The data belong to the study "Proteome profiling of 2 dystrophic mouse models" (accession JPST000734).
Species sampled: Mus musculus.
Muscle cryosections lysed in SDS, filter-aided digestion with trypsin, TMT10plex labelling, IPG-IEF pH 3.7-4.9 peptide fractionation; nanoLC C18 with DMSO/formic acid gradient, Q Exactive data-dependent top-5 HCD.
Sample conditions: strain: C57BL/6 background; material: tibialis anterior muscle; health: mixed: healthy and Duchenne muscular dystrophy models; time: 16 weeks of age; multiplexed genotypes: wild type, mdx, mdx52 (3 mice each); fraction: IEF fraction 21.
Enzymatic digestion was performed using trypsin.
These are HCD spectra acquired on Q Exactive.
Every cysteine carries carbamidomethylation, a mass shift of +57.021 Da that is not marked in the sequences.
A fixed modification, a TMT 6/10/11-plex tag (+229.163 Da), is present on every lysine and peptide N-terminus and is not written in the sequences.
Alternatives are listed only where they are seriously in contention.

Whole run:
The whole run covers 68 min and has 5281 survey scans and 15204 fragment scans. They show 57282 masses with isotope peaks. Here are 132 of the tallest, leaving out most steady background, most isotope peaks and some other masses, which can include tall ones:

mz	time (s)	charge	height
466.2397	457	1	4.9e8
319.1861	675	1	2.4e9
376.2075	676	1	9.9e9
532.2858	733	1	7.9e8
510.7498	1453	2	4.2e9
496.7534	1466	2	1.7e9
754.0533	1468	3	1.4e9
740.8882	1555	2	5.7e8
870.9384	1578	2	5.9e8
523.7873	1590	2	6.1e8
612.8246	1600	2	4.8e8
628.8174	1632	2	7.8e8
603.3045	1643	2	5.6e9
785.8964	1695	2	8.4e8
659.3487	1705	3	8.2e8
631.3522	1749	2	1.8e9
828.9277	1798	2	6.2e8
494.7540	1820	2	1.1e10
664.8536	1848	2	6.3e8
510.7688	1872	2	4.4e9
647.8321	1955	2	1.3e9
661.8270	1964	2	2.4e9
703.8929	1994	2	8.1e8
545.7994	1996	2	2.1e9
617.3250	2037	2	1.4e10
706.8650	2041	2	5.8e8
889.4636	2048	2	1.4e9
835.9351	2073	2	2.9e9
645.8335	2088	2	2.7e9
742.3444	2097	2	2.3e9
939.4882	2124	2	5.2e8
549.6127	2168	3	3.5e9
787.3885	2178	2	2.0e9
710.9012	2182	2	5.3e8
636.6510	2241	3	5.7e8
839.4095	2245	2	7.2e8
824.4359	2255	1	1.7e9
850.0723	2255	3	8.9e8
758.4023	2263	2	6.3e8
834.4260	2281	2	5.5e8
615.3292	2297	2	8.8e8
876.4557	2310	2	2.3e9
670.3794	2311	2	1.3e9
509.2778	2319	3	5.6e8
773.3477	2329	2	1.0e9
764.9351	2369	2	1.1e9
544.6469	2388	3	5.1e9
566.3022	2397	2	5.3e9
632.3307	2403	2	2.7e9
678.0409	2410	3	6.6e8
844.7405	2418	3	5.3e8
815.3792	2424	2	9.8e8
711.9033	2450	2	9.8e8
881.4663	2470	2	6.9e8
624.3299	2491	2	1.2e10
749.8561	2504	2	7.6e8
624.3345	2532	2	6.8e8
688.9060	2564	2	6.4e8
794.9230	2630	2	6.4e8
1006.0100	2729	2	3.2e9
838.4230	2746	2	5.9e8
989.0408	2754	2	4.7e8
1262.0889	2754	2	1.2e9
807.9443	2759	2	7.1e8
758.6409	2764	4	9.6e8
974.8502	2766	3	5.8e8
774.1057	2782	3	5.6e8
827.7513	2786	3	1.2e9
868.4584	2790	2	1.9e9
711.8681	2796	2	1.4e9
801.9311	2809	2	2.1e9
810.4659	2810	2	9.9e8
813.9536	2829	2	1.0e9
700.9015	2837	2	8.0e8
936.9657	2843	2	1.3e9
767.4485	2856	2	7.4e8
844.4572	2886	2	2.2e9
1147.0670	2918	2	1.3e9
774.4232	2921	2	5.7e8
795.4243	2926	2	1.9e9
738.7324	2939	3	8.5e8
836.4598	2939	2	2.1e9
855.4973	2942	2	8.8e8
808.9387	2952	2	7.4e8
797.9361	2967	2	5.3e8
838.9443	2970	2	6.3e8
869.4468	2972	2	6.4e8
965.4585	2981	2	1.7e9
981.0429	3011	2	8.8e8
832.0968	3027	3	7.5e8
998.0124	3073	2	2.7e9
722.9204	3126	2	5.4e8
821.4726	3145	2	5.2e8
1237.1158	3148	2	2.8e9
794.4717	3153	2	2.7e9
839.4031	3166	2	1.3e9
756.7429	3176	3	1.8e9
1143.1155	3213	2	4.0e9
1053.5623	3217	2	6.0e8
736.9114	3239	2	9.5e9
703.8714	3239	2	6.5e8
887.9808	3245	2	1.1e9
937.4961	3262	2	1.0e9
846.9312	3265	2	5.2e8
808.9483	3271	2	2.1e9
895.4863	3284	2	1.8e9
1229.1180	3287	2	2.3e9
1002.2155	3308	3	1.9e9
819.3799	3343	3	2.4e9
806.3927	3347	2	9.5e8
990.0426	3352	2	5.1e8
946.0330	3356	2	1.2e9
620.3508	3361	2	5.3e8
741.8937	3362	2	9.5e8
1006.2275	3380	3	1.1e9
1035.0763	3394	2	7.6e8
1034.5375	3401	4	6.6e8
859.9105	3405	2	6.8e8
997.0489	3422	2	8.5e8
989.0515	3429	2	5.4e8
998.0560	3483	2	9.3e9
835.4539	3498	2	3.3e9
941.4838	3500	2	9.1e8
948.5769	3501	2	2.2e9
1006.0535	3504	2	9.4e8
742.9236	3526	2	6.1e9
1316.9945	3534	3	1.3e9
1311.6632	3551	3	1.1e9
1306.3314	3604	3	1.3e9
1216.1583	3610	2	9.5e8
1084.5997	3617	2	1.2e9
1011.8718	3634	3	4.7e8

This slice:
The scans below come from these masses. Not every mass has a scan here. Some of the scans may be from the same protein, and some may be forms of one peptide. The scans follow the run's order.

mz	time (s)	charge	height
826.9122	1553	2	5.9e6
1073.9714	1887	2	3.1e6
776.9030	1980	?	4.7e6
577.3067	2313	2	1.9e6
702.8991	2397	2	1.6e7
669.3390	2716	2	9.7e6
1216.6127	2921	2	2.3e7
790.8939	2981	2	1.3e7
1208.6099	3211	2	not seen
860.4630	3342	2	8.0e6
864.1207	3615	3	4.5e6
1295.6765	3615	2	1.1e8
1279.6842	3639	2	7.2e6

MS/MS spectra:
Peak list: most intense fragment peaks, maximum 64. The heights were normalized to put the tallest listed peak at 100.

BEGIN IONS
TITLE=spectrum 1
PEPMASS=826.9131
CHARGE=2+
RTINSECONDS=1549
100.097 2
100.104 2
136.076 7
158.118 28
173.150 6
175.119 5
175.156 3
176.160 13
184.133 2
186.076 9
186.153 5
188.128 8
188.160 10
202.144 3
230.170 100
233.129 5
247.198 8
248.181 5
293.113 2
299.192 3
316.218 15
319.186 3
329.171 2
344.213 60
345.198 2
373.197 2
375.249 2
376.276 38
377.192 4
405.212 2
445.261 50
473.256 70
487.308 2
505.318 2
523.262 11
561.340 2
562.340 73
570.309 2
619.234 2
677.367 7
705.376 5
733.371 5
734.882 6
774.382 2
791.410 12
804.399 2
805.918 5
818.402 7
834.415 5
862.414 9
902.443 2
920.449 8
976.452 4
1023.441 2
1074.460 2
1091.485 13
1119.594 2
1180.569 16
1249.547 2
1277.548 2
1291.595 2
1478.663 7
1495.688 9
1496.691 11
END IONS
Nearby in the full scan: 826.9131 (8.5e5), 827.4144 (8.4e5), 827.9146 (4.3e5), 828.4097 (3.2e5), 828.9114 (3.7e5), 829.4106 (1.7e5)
What each peak is:
ion	m/z
y1 +K	376.28
y2 +E	505.32
y3 +G	562.34
y4 +D	677.37
y5 +N	791.41
y6 +E	920.45
y8 +PY	1180.57
b1 +N	344.21
b2 +E	473.26
b3 +P	570.31
b4 +Y	733.37
b5 +E	862.41
b6 +N	976.45
b7 +D	1091.49
b9 +GE	1277.55
y2-H2O	487.31
y5-NH3	774.38
y6-H2O	902.44
y9-H2O	1291.60
b7-NH3	1074.46
a1	316.22
a2	445.26
a4	705.38
a5	834.42
a9	1249.55
precursor-NH3++	818.40
int YE	293.11
int PYEND	619.23
Imm-Y	136.08
tag ion	230.17
Likeliest peptide: NEPYENDGEK
Conf.: 0.99
Source protein: Phosphatidylinositol transfer protein beta isoform (Pitpnb, Q8JZZ5)

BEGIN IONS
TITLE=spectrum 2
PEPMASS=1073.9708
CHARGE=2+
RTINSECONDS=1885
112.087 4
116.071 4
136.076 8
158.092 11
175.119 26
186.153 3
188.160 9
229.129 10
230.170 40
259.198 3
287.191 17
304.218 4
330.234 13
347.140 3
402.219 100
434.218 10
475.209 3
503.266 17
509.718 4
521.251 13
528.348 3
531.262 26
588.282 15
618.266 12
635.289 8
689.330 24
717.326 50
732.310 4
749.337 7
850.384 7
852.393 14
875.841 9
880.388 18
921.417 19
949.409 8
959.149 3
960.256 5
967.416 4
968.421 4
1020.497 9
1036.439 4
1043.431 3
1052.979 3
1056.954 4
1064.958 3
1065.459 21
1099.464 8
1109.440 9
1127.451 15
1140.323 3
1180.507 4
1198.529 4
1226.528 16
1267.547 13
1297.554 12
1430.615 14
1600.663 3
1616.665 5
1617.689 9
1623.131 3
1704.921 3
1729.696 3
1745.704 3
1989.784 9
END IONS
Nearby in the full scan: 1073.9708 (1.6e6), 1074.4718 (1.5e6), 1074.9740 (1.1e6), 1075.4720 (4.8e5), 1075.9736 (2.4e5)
What each peak is:
ion	m/z
y1 +R	175.12
y4 +GMA	434.22
y5 +S	521.25
y6 +N	635.29
y7 +N	749.34
y8 +T	850.38
y9 +A	921.42
y10 +V	1020.50
y11 +C	1180.51
y12 +S	1267.55
y13 +Y	1430.62
y15 +GE	1616.67
y16 +E	1745.70
b1 +G	287.19
b2 +D	402.22
b3 +E	531.26
b4 +G	588.28
b5 +E	717.33
b6 +Y	880.39
b7 +S	967.42
b8 +C	1127.45
b9 +V	1226.53
b10 +A	1297.55
y1-NH3	158.09
y2-NH3	229.13
y6-NH3	618.27
y7-NH3	732.31
b7-H2O	949.41
b8-H2O	1109.44
a1	259.20
a3	503.27
a5	689.33
a6	852.39
a9	1198.53
precursor-H2O++	1064.96
precursor-NH3++	1065.46
int SCV	347.14
Imm-R-NH3	112.09
Imm-Y	136.08
tag ion	230.17
b7 iso1	968.42
Likeliest peptide: GDEGEYSCVATNNSGMAR
Conf.: 0.99
Source protein: a variant or close relative of Titin (Ttn, A2ASS6)

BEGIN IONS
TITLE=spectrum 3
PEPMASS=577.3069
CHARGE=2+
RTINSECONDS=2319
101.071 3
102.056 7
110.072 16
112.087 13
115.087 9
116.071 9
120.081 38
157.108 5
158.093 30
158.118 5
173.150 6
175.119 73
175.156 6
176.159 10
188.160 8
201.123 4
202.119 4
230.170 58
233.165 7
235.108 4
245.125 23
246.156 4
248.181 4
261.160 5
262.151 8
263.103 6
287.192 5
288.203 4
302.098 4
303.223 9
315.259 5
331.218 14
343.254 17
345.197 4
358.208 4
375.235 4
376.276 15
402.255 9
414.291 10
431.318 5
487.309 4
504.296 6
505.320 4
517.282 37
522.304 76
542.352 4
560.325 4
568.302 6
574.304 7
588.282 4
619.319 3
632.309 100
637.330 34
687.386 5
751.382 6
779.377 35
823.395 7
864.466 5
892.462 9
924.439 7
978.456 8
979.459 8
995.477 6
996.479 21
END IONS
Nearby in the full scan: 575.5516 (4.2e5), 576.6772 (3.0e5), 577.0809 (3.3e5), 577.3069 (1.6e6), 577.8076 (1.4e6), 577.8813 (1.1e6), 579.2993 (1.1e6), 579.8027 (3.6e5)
What each peak is:
ion	m/z
y1 +R	175.12
y2 +S	262.15
y3 +L	375.24
y4 +F	522.30
y5 +D	637.33
y7 +AD	823.40
b1 +T	331.22
b2 +A	402.26
b3 +D	517.28
b4 +D	632.31
b5 +F	779.38
b6 +L	892.46
y1-H2O	157.11
y1-NH3	158.09
y2-NH3	245.13
y3-NH3	358.21
y4-H2O	504.30
y5-H2O	619.32
a1	303.22
a5	751.38
a6	864.47
precursor-H2O++	568.30
int LS	201.12
int FL-CO	233.17
int DF-CO	235.11
int FL	261.16
int DF	263.10
int ADD	302.10
Imm-R-NH3	112.09
Imm-F	120.08
tag ion	230.17
Likeliest peptide: TADDFLSR
Conf.: 0.99
Source protein: Cyclin-H (Ccnh, Q61458)

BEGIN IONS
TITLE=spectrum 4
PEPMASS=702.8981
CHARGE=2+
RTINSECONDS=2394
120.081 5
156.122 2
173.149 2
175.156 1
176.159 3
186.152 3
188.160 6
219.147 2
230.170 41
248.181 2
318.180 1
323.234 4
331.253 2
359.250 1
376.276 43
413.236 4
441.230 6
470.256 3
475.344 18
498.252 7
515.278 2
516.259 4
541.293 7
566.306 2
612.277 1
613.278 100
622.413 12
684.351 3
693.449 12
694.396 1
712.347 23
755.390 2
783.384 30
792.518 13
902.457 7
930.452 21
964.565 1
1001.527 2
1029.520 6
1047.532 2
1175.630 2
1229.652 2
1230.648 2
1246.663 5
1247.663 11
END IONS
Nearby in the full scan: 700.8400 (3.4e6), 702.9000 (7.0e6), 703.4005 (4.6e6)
What each peak is:
ion	m/z
y1 +K	376.28
y2 +V	475.34
y3 +F	622.41
y4 +A	693.45
y5 +V	792.52
y7 +GD	964.57
b3 +D[Dehydrated]GG	441.23
b4 +G	498.25
b5 +D	613.28
b6 +V	712.35
b7 +A	783.38
b8 +F	930.45
b9 +V	1029.52
y1-NH3	359.25
a3	413.24
a4	470.26
a6	684.35
a7	755.39
a8	902.46
a9	1001.53
int VAF	318.18
Imm-F	120.08
tag ion	230.17
Likeliest peptide: D[Dehydrated]GGGDVAFVK
Conf.: 0.85
Source protein: Serotransferrin (Tf, Q921I1)

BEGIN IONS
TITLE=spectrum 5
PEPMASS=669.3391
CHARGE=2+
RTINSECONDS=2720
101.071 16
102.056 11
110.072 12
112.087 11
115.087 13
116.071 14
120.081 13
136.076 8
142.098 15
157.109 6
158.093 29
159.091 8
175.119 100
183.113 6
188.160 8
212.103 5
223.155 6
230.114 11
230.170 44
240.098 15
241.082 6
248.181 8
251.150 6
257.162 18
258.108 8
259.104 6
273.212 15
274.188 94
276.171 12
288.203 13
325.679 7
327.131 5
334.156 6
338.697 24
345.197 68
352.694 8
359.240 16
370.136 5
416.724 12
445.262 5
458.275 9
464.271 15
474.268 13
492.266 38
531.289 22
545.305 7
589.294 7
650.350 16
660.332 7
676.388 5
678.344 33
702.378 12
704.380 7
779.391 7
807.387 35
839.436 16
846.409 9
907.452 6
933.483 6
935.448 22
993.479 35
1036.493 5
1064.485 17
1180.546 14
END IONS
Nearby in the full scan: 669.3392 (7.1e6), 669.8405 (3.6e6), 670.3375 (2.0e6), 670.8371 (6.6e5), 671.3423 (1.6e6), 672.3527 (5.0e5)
What each peak is:
ion	m/z
y1 +R	175.12
y2 +V	274.19
y4 +QE	531.29
y5 +E	660.33
y6 +W	846.41
y7 +F	993.48
b1 +D	345.20
b2 +F	492.27
b3 +W	678.34
b4 +E	807.39
b5 +Q	935.45
b6 +E	1064.49
y1-H2O	157.11
y1-NH3	158.09
y2-NH3	257.16
a2	464.27
a3	650.35
a4	779.39
a5	907.45
a6	1036.49
int EQ-CO	230.11
int EQ-H2O	240.10
int EQ	258.11
int FW	334.16
Imm-Q	101.07
Imm-E	102.06
Imm-R-NH3	112.09
Imm-F	120.08
Imm-W	159.09
tag ion	230.17
Likeliest peptide: DFWEQEVR
Conf.: 0.99
Source protein: Phosphoenolpyruvate carboxykinase [GTP], mitochondrial (Pck2, Q8BH04)

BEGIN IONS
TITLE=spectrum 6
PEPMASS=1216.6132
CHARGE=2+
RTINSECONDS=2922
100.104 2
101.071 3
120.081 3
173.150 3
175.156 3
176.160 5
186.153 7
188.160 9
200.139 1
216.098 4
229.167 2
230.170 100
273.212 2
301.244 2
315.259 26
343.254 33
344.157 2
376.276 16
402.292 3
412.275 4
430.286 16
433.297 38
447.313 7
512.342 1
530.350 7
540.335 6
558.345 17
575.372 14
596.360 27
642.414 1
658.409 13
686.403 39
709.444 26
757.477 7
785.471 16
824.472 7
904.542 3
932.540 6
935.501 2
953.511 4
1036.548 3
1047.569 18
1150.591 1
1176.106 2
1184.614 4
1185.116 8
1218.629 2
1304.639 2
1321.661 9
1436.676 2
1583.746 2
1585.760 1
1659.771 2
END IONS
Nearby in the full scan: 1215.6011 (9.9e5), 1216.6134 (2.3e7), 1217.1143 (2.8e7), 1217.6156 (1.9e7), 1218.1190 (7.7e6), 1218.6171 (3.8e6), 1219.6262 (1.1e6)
What each peak is:
ion	m/z
y1 +K	376.28
y2 +G	433.30
y3 +Y	596.36
y4 +I	709.44
y5 +D	824.47
y6 +E	953.51
b1 +I	343.25
b2 +S	430.29
b3 +Q	558.35
b4 +Q	686.40
b5 +V	785.47
b6 +F	932.54
b7 +D	1047.57
b9 +GN	1218.63
y6-H2O	935.50
y7-CH4SO	1036.55
y8-CH4SO	1150.59
y10-CH4SO	1321.66
y11-CH4SO	1436.68
y12-CH4SO	1583.75
b2-H2O	412.28
b3-H2O	540.34
b13-CH4SO	1659.77
a1	315.26
a2	402.29
a3	530.35
a4	658.41
a5	757.48
a6	904.54
precursor-CH4SO++	1184.61
int SQ	216.10
int SQQ	344.16
Imm-Q	101.07
Imm-F	120.08
tag ion	230.17
precursor-CH4SO++ iso1	1185.12
Likeliest peptide: ISQQVFDGNNM[Oxidation]EDIYGK
Conf.: 0.99
Source protein: Mannose-6-phosphate isomerase (Mpi, Q924M7)

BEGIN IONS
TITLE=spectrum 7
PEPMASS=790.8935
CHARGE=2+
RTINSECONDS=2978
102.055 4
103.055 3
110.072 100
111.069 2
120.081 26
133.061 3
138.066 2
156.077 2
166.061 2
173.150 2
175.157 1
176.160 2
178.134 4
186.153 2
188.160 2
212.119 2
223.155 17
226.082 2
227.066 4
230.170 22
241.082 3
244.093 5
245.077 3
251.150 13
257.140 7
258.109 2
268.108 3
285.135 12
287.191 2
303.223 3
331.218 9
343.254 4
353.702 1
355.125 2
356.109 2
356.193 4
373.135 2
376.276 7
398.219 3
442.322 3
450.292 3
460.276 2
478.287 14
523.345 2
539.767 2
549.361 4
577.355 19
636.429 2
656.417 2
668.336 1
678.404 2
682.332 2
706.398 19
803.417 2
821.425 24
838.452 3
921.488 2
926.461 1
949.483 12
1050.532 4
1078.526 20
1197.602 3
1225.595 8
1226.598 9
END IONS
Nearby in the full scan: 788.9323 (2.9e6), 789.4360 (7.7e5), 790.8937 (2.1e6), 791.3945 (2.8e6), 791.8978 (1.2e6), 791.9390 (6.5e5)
What each peak is:
ion	m/z
y3 +HIS	356.19
b1 +T	331.22
b2 +F	478.29
b3 +V	577.36
b4 +E	706.40
b5 +D	821.43
b6 +Q	949.48
b7 +E	1078.53
b8 +F	1225.60
b2-H2O	460.28
b5-H2O	803.42
a1	303.22
a2	450.29
a3	549.36
a4	678.40
a6	921.49
a7	1050.53
a8	1197.60
int HI-CO	223.16
int ED-H2O	227.07
int DQ	244.09
int ED	245.08
int HI	251.15
int FH-CO	257.14
int QE	258.11
int FH	285.14
int EDQ-H2O	355.13
int EDQ	373.14
int FHI	398.22
Imm-E	102.06
Imm-H	110.07
Imm-F	120.08
tag ion	230.17
b8 iso1	1226.60
Likeliest peptide: TFVEDQEFHIS
Conf.: 0.99
Source protein: Titin (Ttn, A2ASS6)

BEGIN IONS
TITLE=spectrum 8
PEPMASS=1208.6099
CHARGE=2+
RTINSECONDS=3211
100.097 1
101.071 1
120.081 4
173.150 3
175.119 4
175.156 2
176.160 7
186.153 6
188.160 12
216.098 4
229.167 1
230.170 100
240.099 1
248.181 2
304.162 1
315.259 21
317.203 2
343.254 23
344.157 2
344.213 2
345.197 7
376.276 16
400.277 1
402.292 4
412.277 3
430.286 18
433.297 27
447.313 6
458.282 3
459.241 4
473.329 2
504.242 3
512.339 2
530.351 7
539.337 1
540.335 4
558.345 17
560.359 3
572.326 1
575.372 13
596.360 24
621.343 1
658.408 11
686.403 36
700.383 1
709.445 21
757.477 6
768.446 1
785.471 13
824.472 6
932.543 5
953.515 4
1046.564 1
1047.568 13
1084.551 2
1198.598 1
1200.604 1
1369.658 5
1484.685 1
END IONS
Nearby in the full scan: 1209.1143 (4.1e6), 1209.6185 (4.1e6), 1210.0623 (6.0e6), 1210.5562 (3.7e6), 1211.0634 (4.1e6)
Compared with scan 6, this peptide measures about 16.01 Da lighter. The peaks in common include scan 6's b6, b7, y1, y2, y3, y4, y5 and y6.
What each peak is:
ion	m/z
y1 +K	376.28
y2 +G	433.30
y3 +Y	596.36
y4 +I	709.45
y5 +D	824.47
y6 +E	953.52
y7 +M	1084.55
y8 +N	1198.60
y10 +GN	1369.66
y11 +D	1484.69
b1 +I	343.25
b2 +S	430.29
b3 +Q	558.35
b4 +Q	686.40
b5 +V	785.47
b6 +F	932.54
b7 +D	1047.57
b2-H2O	412.28
b3-H2O	540.34
b5-NH3	768.45
a1	315.26
a2	402.29
a3	530.35
a4	658.41
a5	757.48
int SQ	216.10
int SQQ	344.16
Imm-Q	101.07
Imm-F	120.08
tag ion	230.17
Likeliest peptide: ISQQVFDGNNMEDIYGK
Conf.: 0.99
Source protein: Mannose-6-phosphate isomerase (Mpi, Q924M7)

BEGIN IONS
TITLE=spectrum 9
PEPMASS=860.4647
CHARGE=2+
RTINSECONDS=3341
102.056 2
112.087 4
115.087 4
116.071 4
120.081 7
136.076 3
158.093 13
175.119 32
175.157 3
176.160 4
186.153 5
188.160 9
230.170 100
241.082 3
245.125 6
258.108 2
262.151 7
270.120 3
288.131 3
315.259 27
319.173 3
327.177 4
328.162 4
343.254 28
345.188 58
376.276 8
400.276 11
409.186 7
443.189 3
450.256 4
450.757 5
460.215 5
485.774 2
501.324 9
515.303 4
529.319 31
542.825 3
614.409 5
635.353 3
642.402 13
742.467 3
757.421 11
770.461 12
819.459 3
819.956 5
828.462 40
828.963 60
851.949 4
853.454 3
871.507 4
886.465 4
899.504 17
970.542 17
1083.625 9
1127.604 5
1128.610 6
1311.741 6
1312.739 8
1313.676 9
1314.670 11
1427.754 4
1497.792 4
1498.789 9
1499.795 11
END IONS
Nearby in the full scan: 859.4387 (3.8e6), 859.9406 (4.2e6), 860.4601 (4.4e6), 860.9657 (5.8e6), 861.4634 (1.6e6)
What each peak is:
ion	m/z
y1 +R	175.12
y2 +S	262.15
y3 +M[Oxidation]	409.19
b1 +I	343.25
b2 +G	400.28
b3 +E	529.32
b4 +L	642.40
b5 +Q	770.46
b6 +E	899.50
b7 +A	970.54
b8 +L	1083.63
b10 +LD	1311.74
y1-NH3	158.09
y2-NH3	245.13
y3-CH4SO	345.19
y4-CH4SO	460.22
y7-CH4SO	757.42
y8-CH4SO	886.47
y10-CH4SO	1127.60
y12-CH4SO	1313.68
a1	315.26
a3	501.32
a4	614.41
a5	742.47
a6	871.51
precursor-CH4SO++	828.46
precursor-NH3++	851.95
Imm-E	102.06
Imm-R-NH3	112.09
tag ion	230.17
precursor-CH4SO++ iso1	828.96
y10-CH4SO iso1	1128.61
b10 iso1	1312.74
y12-CH4SO iso1	1314.67
Likeliest peptide: IGELQEALLDM[Oxidation]SR
Conf.: 0.99
Source protein: Lysosomal cobalamin transporter ABCD4 (Abcd4, O89016)

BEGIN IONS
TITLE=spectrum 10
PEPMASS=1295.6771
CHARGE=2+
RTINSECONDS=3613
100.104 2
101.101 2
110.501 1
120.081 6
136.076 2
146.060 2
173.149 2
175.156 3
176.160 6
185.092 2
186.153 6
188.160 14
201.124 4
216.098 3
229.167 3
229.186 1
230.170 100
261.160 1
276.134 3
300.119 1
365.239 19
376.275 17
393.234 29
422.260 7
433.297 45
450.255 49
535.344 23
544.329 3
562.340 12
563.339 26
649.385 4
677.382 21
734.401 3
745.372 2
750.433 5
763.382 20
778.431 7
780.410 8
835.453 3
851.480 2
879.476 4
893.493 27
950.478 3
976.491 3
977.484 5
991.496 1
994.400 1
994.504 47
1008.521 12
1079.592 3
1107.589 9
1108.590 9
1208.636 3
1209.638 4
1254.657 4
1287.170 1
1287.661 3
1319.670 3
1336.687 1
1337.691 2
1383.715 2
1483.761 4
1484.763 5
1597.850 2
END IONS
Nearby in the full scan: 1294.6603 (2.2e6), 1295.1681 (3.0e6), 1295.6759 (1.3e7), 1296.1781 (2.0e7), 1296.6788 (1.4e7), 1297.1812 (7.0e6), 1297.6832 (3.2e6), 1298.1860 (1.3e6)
What each peak is:
ion	m/z
y1 +K	376.28
y2 +G	433.30
y3 +E	562.34
y4 +W[Dioxidation]	780.41
y5 +L	893.49
y6 +D	1008.52
y8 +TV	1208.64
y9 +Q	1336.69
b1 +Y	393.23
b2 +G	450.26
b3 +I	563.34
b4 +N	677.38
b5 +T	778.43
b6 +T	879.48
b7 +D	994.50
b8 +I	1107.59
b9 +F	1254.66
b11 +QT	1483.76
y3-H2O	544.33
y4-NH3	763.38
y6-NH3	991.50
y9-NH3	1319.67
b7-H2O	976.49
b7-NH3	977.48
a1	365.24
a2	422.26
a3	535.34
a4	649.39
a5	750.43
a6	851.48
a8	1079.59
precursor-NH3++	1287.17
int TV	201.12
int NT	216.10
int IF	261.16
int FQ	276.13
Imm-F	120.08
Imm-Y	136.08
tag ion	230.17
b8 iso1	1108.59
y8 iso1	1209.64
precursor-NH3++ iso1	1287.66
b11 iso1	1484.76
Likeliest peptide: YGINTTDIFQTVDLW[Dioxidation]EGK
Conf.: 0.90
Source protein: Transgelin-2 (Tagln2, Q9WVA4)

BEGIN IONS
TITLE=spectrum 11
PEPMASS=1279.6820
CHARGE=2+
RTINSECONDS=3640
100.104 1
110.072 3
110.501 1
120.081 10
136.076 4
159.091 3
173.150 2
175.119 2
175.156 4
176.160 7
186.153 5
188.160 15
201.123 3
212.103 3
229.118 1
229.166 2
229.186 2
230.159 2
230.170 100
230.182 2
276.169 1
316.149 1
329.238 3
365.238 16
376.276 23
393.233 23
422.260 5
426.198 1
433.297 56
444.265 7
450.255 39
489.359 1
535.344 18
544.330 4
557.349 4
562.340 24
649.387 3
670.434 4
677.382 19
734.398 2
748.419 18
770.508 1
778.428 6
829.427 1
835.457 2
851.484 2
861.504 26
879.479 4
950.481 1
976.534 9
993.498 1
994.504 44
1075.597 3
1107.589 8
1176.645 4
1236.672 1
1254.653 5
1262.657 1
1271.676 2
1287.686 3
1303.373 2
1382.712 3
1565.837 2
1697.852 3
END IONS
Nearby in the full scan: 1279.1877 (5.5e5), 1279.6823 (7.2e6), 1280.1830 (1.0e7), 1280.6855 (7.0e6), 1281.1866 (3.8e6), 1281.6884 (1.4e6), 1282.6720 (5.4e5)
Against scan 10, this peptide measures about 31.99 Da lighter. Shared peaks include scan 10's b5, b6, b7, b8, b9, y1, y2 and y3. Shifted by that mass: scan 10's y4 to 748.42, y5 to 861.50, y6 to 976.53, y8 to 1176.65.
What each peak is:
ion	m/z
y1 +K	376.28
y2 +G	433.30
y3 +E	562.34
y4 +W	748.42
y5 +L	861.50
y6 +D	976.53
y7 +V	1075.60
y8 +T	1176.65
b1 +Y	393.23
b2 +G	450.26
b4 +IN	677.38
b5 +T	778.43
b6 +T	879.48
b7 +D	994.50
b8 +I	1107.59
b9 +F	1254.65
b10 +Q	1382.71
b13 +TVD	1697.85
y3-H2O	544.33
y9-NH3	1287.69
a1	365.24
a2	422.26
a3	535.34
a4	649.39
a6	851.48
int TV	201.12
int DI	229.12
int TVD	316.15
Imm-F	120.08
Imm-Y	136.08
Imm-W	159.09
tag ion	230.17
Likeliest peptide: YGINTTDIFQTVDLWEGK
Conf.: 0.99
Source protein: Transgelin-2 (Tagln2, Q9WVA4)

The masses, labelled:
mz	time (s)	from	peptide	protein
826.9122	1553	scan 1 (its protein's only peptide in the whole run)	NEPYENDGEK	Pitpnb (rests on one peptide)
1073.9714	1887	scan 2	GDEGEYSCVATNNSGMAR	a variant or close relative of Ttn
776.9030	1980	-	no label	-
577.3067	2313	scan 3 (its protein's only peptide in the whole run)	TADDFLSR	Ccnh (rests on one peptide)
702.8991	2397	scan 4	D[Dehydrated]GGGDVAFVK	Tf
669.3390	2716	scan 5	DFWEQEVR	Pck2
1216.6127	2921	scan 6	ISQQVFDGNNM[Oxidation]EDIYGK	Mpi
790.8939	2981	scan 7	TFVEDQEFHIS	Ttn
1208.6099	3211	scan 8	ISQQVFDGNNMEDIYGK	Mpi
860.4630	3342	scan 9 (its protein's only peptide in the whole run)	IGELQEALLDM[Oxidation]SR	Abcd4 (rests on one peptide)
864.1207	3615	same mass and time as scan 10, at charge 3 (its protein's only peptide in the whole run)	YGINTTDIFQTVDLW[Dioxidation]EGK	Tagln2 (rests on one peptide)
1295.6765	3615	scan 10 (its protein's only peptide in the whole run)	YGINTTDIFQTVDLW[Dioxidation]EGK	Tagln2 (rests on one peptide)
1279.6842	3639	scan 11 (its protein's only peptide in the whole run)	YGINTTDIFQTVDLWEGK	Tagln2 (rests on one peptide)

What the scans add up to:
- Scans 2 and 7: 2 peptides of Titin (Ttn, A2ASS6) or of its close relatives.